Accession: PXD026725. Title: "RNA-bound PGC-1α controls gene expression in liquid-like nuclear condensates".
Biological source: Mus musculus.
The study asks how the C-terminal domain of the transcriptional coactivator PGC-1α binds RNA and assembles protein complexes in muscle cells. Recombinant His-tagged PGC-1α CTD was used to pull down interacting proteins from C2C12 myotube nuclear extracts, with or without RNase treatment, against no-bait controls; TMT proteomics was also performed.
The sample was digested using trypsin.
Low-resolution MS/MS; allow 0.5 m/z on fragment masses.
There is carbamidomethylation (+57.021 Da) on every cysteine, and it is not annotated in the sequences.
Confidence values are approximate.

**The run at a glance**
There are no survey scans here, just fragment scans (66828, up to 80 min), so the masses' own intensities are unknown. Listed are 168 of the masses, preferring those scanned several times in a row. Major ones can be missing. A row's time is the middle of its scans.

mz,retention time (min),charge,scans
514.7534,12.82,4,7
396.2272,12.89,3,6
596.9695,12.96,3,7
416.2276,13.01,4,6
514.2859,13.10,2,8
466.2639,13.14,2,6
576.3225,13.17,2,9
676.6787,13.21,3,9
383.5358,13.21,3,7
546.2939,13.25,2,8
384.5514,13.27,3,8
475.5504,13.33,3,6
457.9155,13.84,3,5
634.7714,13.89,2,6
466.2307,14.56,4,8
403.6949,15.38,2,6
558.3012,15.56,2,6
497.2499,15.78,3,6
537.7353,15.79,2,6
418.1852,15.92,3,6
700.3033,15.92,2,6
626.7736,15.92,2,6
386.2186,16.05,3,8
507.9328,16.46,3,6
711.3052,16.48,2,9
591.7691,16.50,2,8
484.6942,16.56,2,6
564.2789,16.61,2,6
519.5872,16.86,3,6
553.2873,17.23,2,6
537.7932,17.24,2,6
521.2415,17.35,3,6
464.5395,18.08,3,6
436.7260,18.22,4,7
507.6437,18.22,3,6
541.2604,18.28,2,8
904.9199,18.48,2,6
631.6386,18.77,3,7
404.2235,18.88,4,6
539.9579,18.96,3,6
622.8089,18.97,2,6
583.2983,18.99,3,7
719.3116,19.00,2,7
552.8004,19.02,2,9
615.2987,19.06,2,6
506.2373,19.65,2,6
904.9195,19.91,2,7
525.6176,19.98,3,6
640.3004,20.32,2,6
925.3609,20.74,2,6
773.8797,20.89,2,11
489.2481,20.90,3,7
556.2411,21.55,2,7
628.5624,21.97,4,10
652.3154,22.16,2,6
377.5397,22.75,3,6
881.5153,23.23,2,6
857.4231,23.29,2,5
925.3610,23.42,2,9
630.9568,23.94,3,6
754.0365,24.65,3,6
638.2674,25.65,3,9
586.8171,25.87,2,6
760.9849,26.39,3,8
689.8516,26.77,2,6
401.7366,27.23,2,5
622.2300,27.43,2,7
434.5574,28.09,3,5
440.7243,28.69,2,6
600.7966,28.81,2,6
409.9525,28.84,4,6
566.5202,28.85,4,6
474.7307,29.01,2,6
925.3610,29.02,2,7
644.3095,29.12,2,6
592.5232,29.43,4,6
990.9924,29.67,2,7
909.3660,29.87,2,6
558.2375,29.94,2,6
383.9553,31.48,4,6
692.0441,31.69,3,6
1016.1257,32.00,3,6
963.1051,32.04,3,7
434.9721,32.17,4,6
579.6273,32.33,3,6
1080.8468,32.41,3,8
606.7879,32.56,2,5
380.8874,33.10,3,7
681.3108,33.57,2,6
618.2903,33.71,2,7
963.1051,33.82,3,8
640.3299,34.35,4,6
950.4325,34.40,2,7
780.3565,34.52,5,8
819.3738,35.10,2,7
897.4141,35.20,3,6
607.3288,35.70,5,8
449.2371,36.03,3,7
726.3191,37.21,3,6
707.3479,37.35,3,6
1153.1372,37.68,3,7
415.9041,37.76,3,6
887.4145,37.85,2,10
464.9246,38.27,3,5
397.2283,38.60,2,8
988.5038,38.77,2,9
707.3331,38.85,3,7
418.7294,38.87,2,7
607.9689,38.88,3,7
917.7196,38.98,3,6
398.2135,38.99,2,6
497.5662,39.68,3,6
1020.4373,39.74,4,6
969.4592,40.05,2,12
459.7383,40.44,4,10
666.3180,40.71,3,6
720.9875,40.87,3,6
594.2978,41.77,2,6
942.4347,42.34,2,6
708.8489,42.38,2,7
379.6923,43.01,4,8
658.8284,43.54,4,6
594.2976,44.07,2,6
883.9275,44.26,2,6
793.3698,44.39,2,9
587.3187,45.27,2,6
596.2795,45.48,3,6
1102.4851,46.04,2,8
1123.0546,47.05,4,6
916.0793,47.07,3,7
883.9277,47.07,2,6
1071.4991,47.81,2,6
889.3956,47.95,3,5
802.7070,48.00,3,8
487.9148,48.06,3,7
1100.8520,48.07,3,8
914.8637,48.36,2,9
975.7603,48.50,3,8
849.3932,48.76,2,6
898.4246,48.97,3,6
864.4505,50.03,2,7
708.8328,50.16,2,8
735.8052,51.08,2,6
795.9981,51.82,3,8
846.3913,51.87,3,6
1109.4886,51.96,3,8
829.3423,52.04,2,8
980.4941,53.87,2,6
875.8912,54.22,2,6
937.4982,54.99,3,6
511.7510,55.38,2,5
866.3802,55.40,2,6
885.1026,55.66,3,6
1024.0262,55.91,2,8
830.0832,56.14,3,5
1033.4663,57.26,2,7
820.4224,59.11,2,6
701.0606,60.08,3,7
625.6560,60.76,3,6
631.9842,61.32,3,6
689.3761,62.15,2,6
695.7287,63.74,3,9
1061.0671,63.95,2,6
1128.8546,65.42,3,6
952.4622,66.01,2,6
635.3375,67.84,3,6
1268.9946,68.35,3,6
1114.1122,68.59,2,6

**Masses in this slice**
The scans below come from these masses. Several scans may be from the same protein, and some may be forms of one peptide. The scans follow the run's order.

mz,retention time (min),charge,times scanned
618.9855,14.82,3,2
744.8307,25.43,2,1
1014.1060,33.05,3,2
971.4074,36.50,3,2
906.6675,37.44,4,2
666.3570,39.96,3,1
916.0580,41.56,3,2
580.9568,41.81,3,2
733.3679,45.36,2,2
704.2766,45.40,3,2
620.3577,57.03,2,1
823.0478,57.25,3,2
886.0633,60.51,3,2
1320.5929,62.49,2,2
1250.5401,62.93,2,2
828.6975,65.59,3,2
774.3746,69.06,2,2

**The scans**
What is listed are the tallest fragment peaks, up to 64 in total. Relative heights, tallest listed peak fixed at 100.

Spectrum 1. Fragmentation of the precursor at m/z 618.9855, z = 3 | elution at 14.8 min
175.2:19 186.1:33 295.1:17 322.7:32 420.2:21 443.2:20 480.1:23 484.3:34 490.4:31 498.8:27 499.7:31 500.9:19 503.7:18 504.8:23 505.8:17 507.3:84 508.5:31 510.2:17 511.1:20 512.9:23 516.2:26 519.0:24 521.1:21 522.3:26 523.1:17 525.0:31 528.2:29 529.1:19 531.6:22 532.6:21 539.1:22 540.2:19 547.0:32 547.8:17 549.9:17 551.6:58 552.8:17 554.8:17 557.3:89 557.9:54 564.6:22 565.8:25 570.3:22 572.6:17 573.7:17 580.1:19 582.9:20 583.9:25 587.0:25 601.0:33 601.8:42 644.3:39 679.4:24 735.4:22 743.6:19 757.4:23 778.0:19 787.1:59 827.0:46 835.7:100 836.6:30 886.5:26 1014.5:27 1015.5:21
Peaks accounted for: 175.2 y1+ | 186.1 b2+ | 322.7 y6++ | 420.2 y4+ | 507.3 y5+ | 525.0 y14+++ | 549.9 b10++ | 557.3 y15+++ or a6+ | 644.3 y6+ | 679.4 y12++ | 743.6 y13++ | 757.4 y7+ | 787.1 y14++ | 835.7 y15++ | 886.5 y8+ | 1014.5 y9+ | 1015.5 y9+ isotope
Assignment: GKPSQSQKQELHSGTSR (confidence 99%)

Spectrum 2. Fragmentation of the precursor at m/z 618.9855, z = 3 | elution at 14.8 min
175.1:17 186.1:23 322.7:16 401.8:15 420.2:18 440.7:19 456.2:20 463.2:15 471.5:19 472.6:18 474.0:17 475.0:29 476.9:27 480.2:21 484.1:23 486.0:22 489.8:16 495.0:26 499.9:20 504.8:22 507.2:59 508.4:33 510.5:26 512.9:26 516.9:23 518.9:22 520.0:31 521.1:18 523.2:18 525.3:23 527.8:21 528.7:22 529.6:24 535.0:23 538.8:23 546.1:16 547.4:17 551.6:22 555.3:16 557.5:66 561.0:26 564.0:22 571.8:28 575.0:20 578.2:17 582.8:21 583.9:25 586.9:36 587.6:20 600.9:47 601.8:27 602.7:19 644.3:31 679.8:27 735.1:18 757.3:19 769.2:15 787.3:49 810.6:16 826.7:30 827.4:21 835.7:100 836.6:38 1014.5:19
The same precursor as scan 1 and at about the same time. Shared peaks include scan 1's y1+, y4+, y5+, y6+, y7+, y9+, y14++ and y15++.
Peaks accounted for: 175.1 y1+ | 186.1 b2+ | 420.2 y4+ | 480.2 b5-H2O+ | 507.2 y5+ | 557.5 y15+++ | 571.8 y10++ | 644.3 y6+ | 757.3 y7+ | 787.3 y14++ | 835.7 y15++ | 1014.5 y9+
Assignment: GKPSQSQKQELHSGTSR (confidence 99%)

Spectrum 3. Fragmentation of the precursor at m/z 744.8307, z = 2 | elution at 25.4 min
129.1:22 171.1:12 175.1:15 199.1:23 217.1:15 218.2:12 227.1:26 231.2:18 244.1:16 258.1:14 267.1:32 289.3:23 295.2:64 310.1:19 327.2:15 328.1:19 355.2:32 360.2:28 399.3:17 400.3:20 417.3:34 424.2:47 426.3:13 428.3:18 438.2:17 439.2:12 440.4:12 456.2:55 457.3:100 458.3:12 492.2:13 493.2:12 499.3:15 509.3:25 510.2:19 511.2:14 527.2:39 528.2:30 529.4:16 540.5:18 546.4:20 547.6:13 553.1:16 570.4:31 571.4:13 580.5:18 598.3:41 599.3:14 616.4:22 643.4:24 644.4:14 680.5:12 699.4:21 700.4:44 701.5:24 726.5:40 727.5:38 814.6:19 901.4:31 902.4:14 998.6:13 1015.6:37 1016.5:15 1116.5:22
Peaks accounted for: 175.1 y1+ | 217.1 a2+ | 227.1 b2-H2O+ | 355.2 b3-H2O+ | 360.2 y3+ | 456.2 b4-H2O+ | 457.3 y4+ | 458.3 y4+ isotope | 570.4 y5+ | 571.4 y5+ isotope | 680.5 y12++ | 699.4 y6+ | 814.6 y7+ | 901.4 y8+ | 902.4 y8+ isotope | 1015.6 y9+ | 1016.5 y9+ isotope | 1116.5 y10+
Assignment: EDQTNSDELPGQR (confidence 99%)

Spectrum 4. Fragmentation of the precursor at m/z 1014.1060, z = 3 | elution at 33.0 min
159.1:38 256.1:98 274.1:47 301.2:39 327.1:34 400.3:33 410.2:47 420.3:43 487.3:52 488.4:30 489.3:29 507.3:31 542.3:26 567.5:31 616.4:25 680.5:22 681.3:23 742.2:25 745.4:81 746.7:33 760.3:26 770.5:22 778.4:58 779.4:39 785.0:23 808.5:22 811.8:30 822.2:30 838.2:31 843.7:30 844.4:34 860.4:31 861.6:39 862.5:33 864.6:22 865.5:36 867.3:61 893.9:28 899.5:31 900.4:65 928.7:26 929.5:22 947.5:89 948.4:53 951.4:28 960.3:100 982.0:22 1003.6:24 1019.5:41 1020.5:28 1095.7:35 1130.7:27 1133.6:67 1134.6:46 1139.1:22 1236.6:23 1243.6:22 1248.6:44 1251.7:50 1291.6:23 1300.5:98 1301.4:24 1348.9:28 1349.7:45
Peaks accounted for: 159.1 Imm-W | 274.1 b3+ | 400.3 y3+ | 487.3 y4+ | 567.5 y9++ | 616.4 y5+ | 745.4 y6+ | 860.4 y7+ | 867.3 y24+++ | 899.5 y25+++ | 947.5 y8+ | 960.3 y17++ | 1003.6 y18++ | 1095.7 y20++ | 1133.6 y9+ | 1134.6 y9+ isotope | 1139.1 y21++ | 1248.6 y10+ | 1251.7 y23++ | 1300.5 y24++ | 1348.9 y25++
Assignment: DGTAPPPQSPSSPGSGQDEDWSDEESPRK (confidence 99%)

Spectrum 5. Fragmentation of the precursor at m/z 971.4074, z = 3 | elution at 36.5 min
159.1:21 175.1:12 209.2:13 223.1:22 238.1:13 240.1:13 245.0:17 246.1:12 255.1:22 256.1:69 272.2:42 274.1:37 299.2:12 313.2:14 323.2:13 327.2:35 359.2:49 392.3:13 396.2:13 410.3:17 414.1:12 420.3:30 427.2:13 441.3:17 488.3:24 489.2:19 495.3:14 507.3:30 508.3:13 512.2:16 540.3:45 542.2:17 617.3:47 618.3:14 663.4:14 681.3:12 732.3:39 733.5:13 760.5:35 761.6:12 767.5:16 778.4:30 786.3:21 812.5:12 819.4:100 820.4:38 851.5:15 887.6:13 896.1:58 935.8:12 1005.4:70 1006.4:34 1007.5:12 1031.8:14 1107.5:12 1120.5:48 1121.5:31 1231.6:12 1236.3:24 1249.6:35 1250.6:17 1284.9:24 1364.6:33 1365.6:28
Relative to scan 4, the neutral mass is about 128.10 Da lighter. Recurring here: scan 4's b3+. Moved by the same mass: scan 4's y3+ to 272.2 (y2+ here), y4+ to 359.2 (y3+ here), y5+ to 488.3 (y4+ here), y6+ to 617.3 (y5+ here), y7+ to 732.3 (y6+ here).
Peaks accounted for: 159.1 Imm-W | 175.1 y1+ | 255.1 y2-NH3+ | 272.2 y2+ | 274.1 b3+ | 327.2 b4-H2O+ | 359.2 y3+ | 410.3 y7++ | 488.3 y4+ | 617.3 y5+ | 732.3 y6+ | 733.5 y6+ isotope | 819.4 y7+ | 820.4 y7+ isotope | 851.5 b9+ | 896.1 y16++ | 1005.4 y8+ | 1006.4 y8+ isotope | 1031.8 y19++ | 1120.5 y9+ | 1121.5 y9+ isotope | 1231.6 y10-H2O+ | 1236.3 y23++ | 1249.6 y10+ | 1250.6 y10+ isotope | 1284.9 y24++ | 1364.6 y11+ | 1365.6 y11+ isotope
Assignment: DGTAPPPQSPSSPGSGQDEDWSDEESPR (confidence 99%)

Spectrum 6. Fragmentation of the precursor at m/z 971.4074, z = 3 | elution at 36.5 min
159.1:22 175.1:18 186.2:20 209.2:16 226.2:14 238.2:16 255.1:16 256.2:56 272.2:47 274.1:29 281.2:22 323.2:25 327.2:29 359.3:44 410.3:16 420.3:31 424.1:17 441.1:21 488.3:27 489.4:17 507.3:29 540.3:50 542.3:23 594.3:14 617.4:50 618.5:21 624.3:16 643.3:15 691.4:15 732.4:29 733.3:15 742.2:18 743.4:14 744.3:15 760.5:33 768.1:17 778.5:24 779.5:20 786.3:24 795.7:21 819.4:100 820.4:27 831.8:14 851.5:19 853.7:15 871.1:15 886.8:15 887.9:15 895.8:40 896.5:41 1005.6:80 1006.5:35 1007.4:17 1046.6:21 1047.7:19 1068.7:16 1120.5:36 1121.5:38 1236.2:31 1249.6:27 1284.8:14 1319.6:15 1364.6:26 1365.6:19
Same precursor as scan 5 and at about the same time. The peaks in common include scan 5's y7++, y8+, y9+, y10+, y11+, y16++, y23++ and y24++.
Peaks accounted for: 159.1 Imm-W | 175.1 y1+ | 256.2 b3-H2O+ | 272.2 y2+ | 274.1 b3+ | 327.2 b4-H2O+ | 359.3 y3+ | 410.3 y7++ | 488.3 y4+ | 617.4 y5+ | 618.5 y5+ isotope | 732.4 y6+ | 733.3 y6+ isotope | 819.4 y7+ | 820.4 y7+ isotope | 851.5 b9+ | 895.8 y16++ | 1005.6 y8+ | 1006.5 y8+ isotope | 1120.5 y9+ | 1236.2 y23++ | 1249.6 y10+ | 1284.8 y24++ | 1364.6 y11+ | 1365.6 y11+ isotope
Assignment: DGTAPPPQSPSSPGSGQDEDWSDEESPR (confidence 99%)

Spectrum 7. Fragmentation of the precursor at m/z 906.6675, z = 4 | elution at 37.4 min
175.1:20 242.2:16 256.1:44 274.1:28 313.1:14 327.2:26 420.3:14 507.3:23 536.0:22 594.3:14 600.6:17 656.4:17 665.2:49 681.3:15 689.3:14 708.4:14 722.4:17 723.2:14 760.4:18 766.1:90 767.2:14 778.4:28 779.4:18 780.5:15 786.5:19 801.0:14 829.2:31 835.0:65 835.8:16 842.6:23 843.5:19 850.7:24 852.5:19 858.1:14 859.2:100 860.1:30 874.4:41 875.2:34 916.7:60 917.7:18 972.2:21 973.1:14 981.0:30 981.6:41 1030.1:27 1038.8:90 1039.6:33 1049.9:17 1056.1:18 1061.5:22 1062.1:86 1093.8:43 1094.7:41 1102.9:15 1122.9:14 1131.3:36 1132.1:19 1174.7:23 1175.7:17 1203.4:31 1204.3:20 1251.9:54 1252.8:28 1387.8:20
Peaks accounted for: 175.1 y1+ | 256.1 y2-H2O+ or b3-H2O+ | 274.1 y2+ or b3+ | 313.1 y3-H2O+ | 327.2 b4-H2O+ | 536.0 y10++ | 600.6 y11++ | 665.2 y12++ | 722.4 y13++ | 766.1 y14++ or b17-H2O++ | 835.0 y23+++ | 859.2 y15++ | 916.7 y16++ | 972.2 y17-H2O++ | 981.0 y17++ | 1038.8 y18++ | 1102.9 y19++ | 1131.3 y20++ | 1174.7 y21++ | 1203.4 y22++ | 1251.9 y23++
Assignment: DGTAPPPQSPSSPGSGQDEDWSDEESPRKVATGVR (confidence 98%)

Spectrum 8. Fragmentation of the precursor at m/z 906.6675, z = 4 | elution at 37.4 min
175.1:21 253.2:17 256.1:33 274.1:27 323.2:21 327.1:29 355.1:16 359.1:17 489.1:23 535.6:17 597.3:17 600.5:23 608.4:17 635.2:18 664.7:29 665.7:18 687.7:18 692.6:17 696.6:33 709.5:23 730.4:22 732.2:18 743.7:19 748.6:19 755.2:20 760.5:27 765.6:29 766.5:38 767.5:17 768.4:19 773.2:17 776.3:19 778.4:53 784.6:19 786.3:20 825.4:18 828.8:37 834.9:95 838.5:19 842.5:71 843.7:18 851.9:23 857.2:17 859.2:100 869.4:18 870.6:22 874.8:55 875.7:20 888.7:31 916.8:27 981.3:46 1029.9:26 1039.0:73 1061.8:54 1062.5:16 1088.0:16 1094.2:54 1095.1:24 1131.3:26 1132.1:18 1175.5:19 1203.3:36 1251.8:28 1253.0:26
The same precursor as scan 7 and at about the same time. Recurring here: that scan's y1+, y11++, y15++, y17++, y20++, y22++, y23++ and y23+++.
Peaks accounted for: 175.1 y1+ | 256.1 b3-H2O+ or y2-H2O+ | 274.1 b3+ or y2+ | 327.1 b4-H2O+ | 600.5 y11++ | 730.4 y7+ | 834.9 y23+++ | 859.2 y15++ | 981.3 y17++ | 1061.8 y30+++ | 1131.3 y20++ | 1203.3 y22++ | 1251.8 y23++
Assignment: DGTAPPPQSPSSPGSGQDEDWSDEESPRKVATGVR (confidence 98%)

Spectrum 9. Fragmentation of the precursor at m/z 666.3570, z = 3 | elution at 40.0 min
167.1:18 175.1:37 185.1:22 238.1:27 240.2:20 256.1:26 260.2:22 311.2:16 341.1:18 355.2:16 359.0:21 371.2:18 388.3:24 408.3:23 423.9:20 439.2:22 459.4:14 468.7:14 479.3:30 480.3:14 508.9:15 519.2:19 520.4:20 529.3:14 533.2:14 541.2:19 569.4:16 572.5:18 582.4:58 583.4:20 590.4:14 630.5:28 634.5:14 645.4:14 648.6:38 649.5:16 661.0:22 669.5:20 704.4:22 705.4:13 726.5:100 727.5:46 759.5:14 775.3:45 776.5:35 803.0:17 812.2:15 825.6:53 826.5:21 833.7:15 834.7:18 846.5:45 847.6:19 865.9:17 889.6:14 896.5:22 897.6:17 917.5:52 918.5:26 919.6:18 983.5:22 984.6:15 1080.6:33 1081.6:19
Peaks accounted for: 175.1 y1+ | 240.2 b3+ | 311.2 b4+ | 439.2 b5+ | 459.4 b11++ | 519.2 b6-NH3+ | 582.4 y6+ | 583.4 y6+ isotope | 669.5 y7+ | 704.4 b8+ | 726.5 y8+ | 727.5 y8+ isotope | 775.3 b9+ | 825.6 y9+ | 826.5 y9+ isotope | 846.5 b10+ | 847.6 b10+ isotope | 896.5 y10+ | 917.5 b11+ | 918.5 b11+ isotope | 983.5 y11+ | 984.6 y11+ isotope | 1080.6 y12+ | 1081.6 y12+ isotope
Assignment: APAAQPPAAAAPSAVGSPAAAPR (confidence 99%)

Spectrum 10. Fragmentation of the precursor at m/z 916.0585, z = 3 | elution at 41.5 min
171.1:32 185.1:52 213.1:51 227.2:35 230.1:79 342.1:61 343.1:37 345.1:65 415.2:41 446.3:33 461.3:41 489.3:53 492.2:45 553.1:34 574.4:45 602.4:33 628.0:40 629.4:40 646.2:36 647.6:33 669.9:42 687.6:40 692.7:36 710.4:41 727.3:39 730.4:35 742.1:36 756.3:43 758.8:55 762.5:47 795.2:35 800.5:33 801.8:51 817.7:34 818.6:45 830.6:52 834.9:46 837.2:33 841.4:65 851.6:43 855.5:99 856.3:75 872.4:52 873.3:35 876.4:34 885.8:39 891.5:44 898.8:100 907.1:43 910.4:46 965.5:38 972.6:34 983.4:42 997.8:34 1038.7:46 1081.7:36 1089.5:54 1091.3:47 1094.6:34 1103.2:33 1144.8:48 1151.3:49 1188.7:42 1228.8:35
Peaks accounted for: 230.1 b2+ | 345.1 b3+ | 492.2 y4+ | 629.4 y5+ | 855.5 y7+ | 907.1 y15++ | 910.4 precursor-H2O+++ | 983.4 y8+ | 1151.3 y19++
Assignment: NDDTPEDFLTDQQDEKPEHSEEK (confidence 90%)

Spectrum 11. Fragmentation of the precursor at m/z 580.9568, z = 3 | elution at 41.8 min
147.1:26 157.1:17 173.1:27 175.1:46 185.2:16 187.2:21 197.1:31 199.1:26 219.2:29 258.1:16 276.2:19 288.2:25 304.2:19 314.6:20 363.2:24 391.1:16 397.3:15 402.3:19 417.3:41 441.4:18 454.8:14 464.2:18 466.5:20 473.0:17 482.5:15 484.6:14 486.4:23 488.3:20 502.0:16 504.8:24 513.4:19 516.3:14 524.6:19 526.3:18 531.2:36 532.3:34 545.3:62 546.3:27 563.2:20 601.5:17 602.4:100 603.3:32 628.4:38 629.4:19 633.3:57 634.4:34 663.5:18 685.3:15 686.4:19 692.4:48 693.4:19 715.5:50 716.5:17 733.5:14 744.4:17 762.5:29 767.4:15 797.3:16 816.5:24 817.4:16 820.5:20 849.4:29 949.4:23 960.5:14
Peaks accounted for: 157.1 y1-H2O+ | 175.1 y1+ | 258.1 b2-H2O+ | 276.2 b2+ | 402.3 y3+ | 473.0 y8++ | 531.2 y4+ | 602.4 y5+ | 603.3 y5+ isotope | 715.5 y6+ | 716.5 y6+ isotope | 733.5 y12++ | 797.3 b6+ or y13++ | 816.5 y7+ | 817.4 y7+ isotope
Assignment: M[Oxidation]KTQYEQTLAELNR (confidence 99%)

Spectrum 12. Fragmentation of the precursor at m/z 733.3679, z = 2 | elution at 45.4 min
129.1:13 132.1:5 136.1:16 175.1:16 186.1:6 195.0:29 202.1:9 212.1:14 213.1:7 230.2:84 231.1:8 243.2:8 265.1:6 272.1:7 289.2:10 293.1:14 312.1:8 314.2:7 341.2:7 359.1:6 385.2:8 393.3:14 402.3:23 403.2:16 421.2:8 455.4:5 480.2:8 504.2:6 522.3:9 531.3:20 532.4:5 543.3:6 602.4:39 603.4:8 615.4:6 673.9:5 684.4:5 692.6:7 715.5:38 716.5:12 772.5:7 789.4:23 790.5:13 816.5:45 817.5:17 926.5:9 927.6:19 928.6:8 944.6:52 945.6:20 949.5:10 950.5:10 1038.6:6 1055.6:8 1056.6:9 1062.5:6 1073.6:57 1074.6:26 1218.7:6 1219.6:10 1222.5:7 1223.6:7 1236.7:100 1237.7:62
Compared with scan 11, the neutral mass is about 275.13 Da lighter. Shared peaks include scan 11's y1+, y3+, y4+, y5+, y6+ and y7+.
Peaks accounted for: 136.1 Imm-Y | 175.1 y1+ | 202.1 a2+ | 212.1 b2-H2O+ | 230.2 b2+ | 272.1 y2-NH3+ | 289.2 y2+ | 385.2 y3-NH3+ | 393.3 b3+ | 402.3 y3+ | 504.2 b4-H2O+ | 522.3 b4+ | 531.3 y4+ | 532.4 y4+ isotope | 602.4 y5+ | 603.4 y5+ isotope | 673.9 y11-H2O++ | 715.5 y6+ | 716.5 y6+ isotope | 816.5 y7+ | 817.5 y7+ isotope | 926.5 y8-H2O+ | 927.6 y8-NH3+ | 928.6 y8-NH3+ isotope | 944.6 y8+ | 945.6 y8+ isotope | 1055.6 y9-H2O+ | 1056.6 y9-NH3+ | 1073.6 y9+ | 1074.6 y9+ isotope | 1218.7 y10-H2O+ | 1219.6 y10-NH3+ | 1236.7 y10+ | 1237.7 y10+ isotope
Assignment: TQYEQTLAELNR (confidence 99%)

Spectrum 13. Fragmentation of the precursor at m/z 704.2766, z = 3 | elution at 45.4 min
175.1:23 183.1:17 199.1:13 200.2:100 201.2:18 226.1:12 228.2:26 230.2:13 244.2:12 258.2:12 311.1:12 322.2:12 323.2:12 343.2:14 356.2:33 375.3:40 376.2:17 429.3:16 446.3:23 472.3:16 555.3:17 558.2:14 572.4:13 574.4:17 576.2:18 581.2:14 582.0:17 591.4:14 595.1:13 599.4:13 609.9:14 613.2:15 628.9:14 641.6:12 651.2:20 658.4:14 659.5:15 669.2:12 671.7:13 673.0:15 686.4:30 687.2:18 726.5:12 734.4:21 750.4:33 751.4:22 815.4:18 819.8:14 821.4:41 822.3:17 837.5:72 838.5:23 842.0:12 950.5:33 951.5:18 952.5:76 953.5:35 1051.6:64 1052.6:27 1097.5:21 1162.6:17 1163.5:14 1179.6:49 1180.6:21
Peaks accounted for: 175.1 y1+ | 311.1 b2+ | 375.3 y3+ | 429.3 y4-NH3+ | 446.3 y4+ | 555.3 b4+ | 572.4 b9-H2O++ | 574.4 y5+ | 581.2 b9++ | 686.4 b5+ | 687.2 b5+ isotope | 734.4 y6+ | 815.4 b6+ | 821.4 y7+ | 822.3 y7+ isotope | 950.5 y8+ | 951.5 y8+ isotope | 1097.5 y9+
Assignment: YM[Oxidation]EDMEQAFESCQAAER (confidence 98%)

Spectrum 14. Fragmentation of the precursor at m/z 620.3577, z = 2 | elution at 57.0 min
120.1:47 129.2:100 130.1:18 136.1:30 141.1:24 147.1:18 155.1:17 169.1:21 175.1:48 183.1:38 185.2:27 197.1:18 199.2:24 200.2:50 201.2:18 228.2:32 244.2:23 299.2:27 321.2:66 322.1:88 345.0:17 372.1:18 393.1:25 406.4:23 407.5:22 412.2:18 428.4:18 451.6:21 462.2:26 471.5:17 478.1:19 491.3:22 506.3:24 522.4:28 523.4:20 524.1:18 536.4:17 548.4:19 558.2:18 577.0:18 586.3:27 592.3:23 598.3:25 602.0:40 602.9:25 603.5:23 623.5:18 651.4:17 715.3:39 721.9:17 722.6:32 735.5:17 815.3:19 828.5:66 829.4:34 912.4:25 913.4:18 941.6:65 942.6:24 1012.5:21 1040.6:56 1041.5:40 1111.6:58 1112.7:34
Peaks accounted for: 120.1 Imm-F | 136.1 Imm-Y | 175.1 y1+ | 183.1 b2-NH3+ | 200.2 b2+ | 299.2 b3+ | 412.2 b4+ | 471.5 y7++ | 586.3 y4+ | 715.3 y5+ | 828.5 y6+ | 829.4 y6+ isotope | 941.6 y7+ | 942.6 y7+ isotope | 1040.6 y8+ | 1041.5 y8+ isotope | 1111.6 y9+ | 1112.7 y9+ isotope
Assignment: KAVILEYFTR (confidence 99%)

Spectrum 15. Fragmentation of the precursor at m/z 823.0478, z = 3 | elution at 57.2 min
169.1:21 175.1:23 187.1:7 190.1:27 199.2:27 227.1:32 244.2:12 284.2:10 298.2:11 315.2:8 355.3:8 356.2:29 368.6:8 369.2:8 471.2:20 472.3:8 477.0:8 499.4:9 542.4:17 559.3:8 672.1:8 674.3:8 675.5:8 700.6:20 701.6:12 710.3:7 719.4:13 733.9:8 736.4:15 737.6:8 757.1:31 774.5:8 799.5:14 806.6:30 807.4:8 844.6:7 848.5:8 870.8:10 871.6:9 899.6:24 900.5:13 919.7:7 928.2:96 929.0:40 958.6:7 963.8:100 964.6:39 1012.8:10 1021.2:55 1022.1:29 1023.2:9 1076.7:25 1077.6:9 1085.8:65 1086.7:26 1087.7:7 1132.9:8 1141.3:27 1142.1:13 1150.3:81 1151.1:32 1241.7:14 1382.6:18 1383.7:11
Peaks accounted for: 169.1 b2+ | 175.1 y1+ | 298.2 b3+ | 368.6 y6++ | 542.4 b5+ | 672.1 y11++ | 700.6 y12++ | 710.3 b8-NH3+ | 719.4 y6-NH3+ | 736.4 y6+ | 757.1 y13++ | 799.5 y22+++ | 806.6 y14++ | 848.5 y7-NH3+ | 870.8 y15++ | 899.6 y16++ | 928.2 y17++ | 963.8 y18++ | 1021.2 y19++ | 1076.7 y20-H2O++ | 1085.8 y20++ | 1150.3 y21++ | 1382.6 y12-NH3+ | 1383.7 y12-NH3+ isotope
Assignment: APEEDAGGEVLGGSFWEAGNYRR (confidence 99%)

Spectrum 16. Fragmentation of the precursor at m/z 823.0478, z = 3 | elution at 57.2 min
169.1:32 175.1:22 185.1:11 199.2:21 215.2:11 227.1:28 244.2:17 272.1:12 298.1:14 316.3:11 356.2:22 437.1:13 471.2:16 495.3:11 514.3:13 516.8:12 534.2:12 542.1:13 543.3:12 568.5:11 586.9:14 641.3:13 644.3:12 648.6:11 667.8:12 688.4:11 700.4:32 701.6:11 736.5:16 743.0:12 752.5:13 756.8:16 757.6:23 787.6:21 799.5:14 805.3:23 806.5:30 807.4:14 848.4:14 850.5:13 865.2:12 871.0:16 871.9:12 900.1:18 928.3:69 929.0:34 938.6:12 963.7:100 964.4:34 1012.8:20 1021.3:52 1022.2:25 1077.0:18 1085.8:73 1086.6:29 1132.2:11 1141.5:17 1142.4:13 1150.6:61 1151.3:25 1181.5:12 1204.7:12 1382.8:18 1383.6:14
Same precursor as scan 15 and at about the same time. Shared peaks include that scan's y13++, y14++, y15++, y17++, y18++, y19++, y20++ and y22+++.
Peaks accounted for: 169.1 b2+ | 175.1 y1+ | 298.1 b3+ | 542.1 b5+ | 700.4 y12++ | 736.5 y6+ | 756.8 y13++ | 799.5 y22+++ | 806.5 y14++ | 848.4 y7-NH3+ | 865.2 y7+ | 871.0 y15++ | 928.3 y17++ | 963.7 y18++ | 1021.3 y19++ | 1085.8 y20++ | 1181.5 y9-NH3+
Assignment: APEEDAGGEVLGGSFWEAGNYRR (confidence 99%)

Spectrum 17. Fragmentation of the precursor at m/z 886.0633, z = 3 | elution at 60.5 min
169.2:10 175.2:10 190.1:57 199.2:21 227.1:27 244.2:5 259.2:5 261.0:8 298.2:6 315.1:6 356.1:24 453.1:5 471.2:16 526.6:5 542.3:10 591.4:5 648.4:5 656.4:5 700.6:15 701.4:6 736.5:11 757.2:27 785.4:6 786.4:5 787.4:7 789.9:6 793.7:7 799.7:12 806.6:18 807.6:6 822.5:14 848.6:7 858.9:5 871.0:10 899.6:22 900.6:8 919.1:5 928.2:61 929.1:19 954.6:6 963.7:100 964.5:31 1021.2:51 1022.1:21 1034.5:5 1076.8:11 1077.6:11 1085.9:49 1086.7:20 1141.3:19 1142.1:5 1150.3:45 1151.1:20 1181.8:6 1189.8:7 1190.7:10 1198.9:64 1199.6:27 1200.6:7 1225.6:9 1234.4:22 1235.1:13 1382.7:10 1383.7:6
Relative to scan 15, this peptide measures about 189.05 Da heavier. Shared peaks include that scan's y15++, y16++, y17++, y18++, y19++, y20++, y21++ and y22+++.
Peaks accounted for: 175.2 y1+ | 190.1 b1+ | 261.0 b2+ | 591.4 y4-NH3+ | 648.4 y5-NH3+ | 700.6 y12++ | 736.5 y6+ | 757.2 y13++ | 799.7 y22+++ | 806.6 y14++ | 871.0 y15++ | 899.6 y16++ | 919.1 y17-H2O++ | 928.2 y17++ | 954.6 y18-H2O++ | 963.7 y18++ | 1021.2 y19++ | 1034.5 y8-NH3+ | 1085.9 y20++ | 1141.3 y21-H2O++ | 1150.3 y21++ | 1198.9 y22++ | 1225.6 y23-NH3++ or y23-H2O++ | 1234.4 y23++ | 1382.7 y12-NH3+ | 1383.7 y12-NH3+ isotope
Assignment: [Acetyl]-M[Oxidation]APEEDAGGEVLGGSFWEAGNYRR (confidence 99%)

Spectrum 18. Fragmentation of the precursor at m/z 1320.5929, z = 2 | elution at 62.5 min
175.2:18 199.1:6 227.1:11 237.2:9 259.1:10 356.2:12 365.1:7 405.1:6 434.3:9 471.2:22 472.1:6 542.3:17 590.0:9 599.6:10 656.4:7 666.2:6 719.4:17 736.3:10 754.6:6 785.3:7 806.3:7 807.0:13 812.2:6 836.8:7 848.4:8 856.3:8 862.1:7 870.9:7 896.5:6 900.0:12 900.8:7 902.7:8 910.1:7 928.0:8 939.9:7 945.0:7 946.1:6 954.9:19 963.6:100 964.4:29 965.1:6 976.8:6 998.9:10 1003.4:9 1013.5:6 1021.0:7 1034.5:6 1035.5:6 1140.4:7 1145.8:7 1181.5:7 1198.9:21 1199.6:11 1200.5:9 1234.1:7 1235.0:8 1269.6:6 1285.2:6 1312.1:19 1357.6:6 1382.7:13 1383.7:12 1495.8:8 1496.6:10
Compared with scan 17, this peptide measures about 16.00 Da lighter. Recurring here: that scan's y1+, y6+, y14++, y15++, y17++, y18++ and y19++.
Peaks accounted for: 175.2 y1+ | 227.1 b2-H2O+ | 471.2 b4+ | 472.1 b4+ isotope | 719.4 y6-NH3+ | 736.3 y6+ | 806.3 y14++ | 848.4 y7-NH3+ | 870.9 y15++ | 928.0 y17++ | 963.6 y18++ | 1021.0 y19++ | 1034.5 y8-NH3+ | 1181.5 y9-NH3+ | 1198.9 y22++ or y9+ | 1382.7 y12-NH3+ | 1383.7 y12-NH3+ isotope | 1495.8 y13-NH3+
Assignment: [Acetyl]-MAPEEDAGGEVLGGSFWEAGNYRR (confidence 90%)

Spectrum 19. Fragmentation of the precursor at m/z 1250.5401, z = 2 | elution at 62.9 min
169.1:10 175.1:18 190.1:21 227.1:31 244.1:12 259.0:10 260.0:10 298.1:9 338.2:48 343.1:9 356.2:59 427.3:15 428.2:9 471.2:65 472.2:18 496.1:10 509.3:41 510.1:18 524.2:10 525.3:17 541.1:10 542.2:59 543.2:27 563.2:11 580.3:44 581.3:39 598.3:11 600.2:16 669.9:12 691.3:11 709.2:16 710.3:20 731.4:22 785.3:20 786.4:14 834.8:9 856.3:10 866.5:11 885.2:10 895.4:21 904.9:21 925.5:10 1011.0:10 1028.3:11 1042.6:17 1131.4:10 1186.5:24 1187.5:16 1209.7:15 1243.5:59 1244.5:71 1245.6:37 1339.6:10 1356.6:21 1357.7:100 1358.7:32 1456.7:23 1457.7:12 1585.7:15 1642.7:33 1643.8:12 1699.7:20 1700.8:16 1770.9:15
Relative to scan 17, the neutral mass is about 156.10 Da lighter. Shared peaks include scan 17's b1+ and y1+. Moved by the same mass: scan 17's y6+ to 580.3 (y5+ here).
Peaks accounted for: 175.1 y1+ | 190.1 b1+ | 338.2 y2+ | 509.3 y4+ | 510.1 y4+ isotope | 563.2 y5-NH3+ | 580.3 y5+ | 598.3 b5-H2O+ | 669.9 y12-H2O++ | 691.3 y6-H2O+ | 709.2 y6+ | 731.4 b6+ | 785.3 b7-NH3+ | 895.4 y7+ | 1042.6 y8+ | 1186.5 y10+ | 1187.5 y10+ isotope | 1243.5 y11+ | 1339.6 y12-NH3+ | 1356.6 y12+
Assignment: [Acetyl]-M[Oxidation]APEEDAGGEVLGGSFWEAGNYR (confidence 99%)

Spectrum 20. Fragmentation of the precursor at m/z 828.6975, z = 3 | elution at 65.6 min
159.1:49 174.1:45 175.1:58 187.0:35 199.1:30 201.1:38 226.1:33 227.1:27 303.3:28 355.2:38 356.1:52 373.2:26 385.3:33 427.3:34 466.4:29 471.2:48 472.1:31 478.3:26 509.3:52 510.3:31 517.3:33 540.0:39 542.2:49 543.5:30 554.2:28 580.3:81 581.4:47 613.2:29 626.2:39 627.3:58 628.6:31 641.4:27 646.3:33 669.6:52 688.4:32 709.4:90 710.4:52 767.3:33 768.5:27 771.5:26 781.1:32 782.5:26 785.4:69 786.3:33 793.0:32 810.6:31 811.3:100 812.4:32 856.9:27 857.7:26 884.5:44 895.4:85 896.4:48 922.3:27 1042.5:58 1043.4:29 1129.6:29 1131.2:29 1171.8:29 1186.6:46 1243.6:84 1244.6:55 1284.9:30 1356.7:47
Relative to scan 19, the neutral mass is about 15.99 Da lighter. The peaks in common include scan 19's y4+, y5+, y6+, y7+, y8+, y10+, y11+ and y12+. Shifted by that mass: that scan's b1+ to 174.1.
Peaks accounted for: 159.1 Imm-W | 174.1 b1+ | 175.1 y1+ | 355.2 y6++ | 471.2 b4+ | 509.3 y4+ | 580.3 y5+ | 709.4 y6+ | 710.4 y6+ isotope | 793.0 y14++ | 895.4 y7+ | 896.4 y7+ isotope | 1042.5 y8+ | 1043.4 y8+ isotope | 1129.6 y9+ | 1186.6 y10+ | 1243.6 y11+ | 1244.6 y11+ isotope | 1356.7 y12+
Assignment: [Acetyl]-MAPEEDAGGEVLGGSFWEAGNYR (confidence 99%)

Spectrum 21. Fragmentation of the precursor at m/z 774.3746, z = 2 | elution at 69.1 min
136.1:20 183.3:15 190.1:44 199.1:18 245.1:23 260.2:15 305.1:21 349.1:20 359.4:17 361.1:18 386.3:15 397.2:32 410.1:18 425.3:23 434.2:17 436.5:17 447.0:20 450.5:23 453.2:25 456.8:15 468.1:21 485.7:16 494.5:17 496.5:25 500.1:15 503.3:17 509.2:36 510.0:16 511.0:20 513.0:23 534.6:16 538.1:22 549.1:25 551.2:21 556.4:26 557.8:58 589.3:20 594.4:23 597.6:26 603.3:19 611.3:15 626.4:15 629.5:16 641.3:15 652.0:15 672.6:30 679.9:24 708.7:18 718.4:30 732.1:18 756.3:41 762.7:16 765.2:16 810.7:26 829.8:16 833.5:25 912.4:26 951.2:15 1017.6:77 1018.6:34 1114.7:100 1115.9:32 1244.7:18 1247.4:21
Peaks accounted for: 190.1 b1+ | 305.1 b2+ | 434.2 b3+ | 503.3 a4+ | 509.2 y9++ | 557.8 y10++ | 679.9 y12++ | 718.4 y6+ | 833.5 y7+ | 1017.6 y9+ | 1018.6 y9+ isotope | 1114.7 y10+
Assignment: [Acetyl]-M[Oxidation]DEPPSDVLAFLR (confidence 99%)

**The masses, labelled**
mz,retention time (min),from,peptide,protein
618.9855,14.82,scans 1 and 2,GKPSQSQKQELHSGTSR,Pop1
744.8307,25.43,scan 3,EDQTNSDELPGQR,Surf2
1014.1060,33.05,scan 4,DGTAPPPQSPSSPGSGQDEDWSDEESPRK,Pacsin3
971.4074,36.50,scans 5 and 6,DGTAPPPQSPSSPGSGQDEDWSDEESPR,Pacsin3
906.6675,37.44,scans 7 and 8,DGTAPPPQSPSSPGSGQDEDWSDEESPRKVATGVR,Pacsin3
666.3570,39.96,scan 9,APAAQPPAAAAPSAVGSPAAAPR,Chchd2
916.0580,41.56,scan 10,NDDTPEDFLTDQQDEKPEHSEEK,Surf2
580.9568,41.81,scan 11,M[Oxidation]KTQYEQTLAELNR,Pacsin3
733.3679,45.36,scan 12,TQYEQTLAELNR,Pacsin3
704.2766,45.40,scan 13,YM[Oxidation]EDMEQAFESCQAAER,Pacsin3
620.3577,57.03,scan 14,KAVILEYFTR,Pop4
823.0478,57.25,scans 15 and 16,APEEDAGGEVLGGSFWEAGNYRR,Pacsin3
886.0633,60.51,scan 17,[Acetyl]-M[Oxidation]APEEDAGGEVLGGSFWEAGNYRR,Pacsin3
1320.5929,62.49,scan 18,[Acetyl]-MAPEEDAGGEVLGGSFWEAGNYRR,Pacsin3
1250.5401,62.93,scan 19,[Acetyl]-M[Oxidation]APEEDAGGEVLGGSFWEAGNYR,Pacsin3
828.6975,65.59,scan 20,[Acetyl]-MAPEEDAGGEVLGGSFWEAGNYR,Pacsin3
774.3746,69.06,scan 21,[Acetyl]-M[Oxidation]DEPPSDVLAFLR,Surf2

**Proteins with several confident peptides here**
- Scans 3, 10 and 21: 3 peptides of Surfeit locus protein 2 (Surf2, P09926). These scans cover residues 1-13, 136-148 and 187-209 of its 257 residues.
- Scans 4, 5, 6, 7, 8, 11, 12, 13, 15, 16, 17, 18, 19 and 20: 9 peptides of Protein kinase C and casein kinase II substrate protein 3 (Pacsin3, Q99JB8). These scans cover residues 1-24, 202-215, 220-236 and 333-367 of its 424 residues.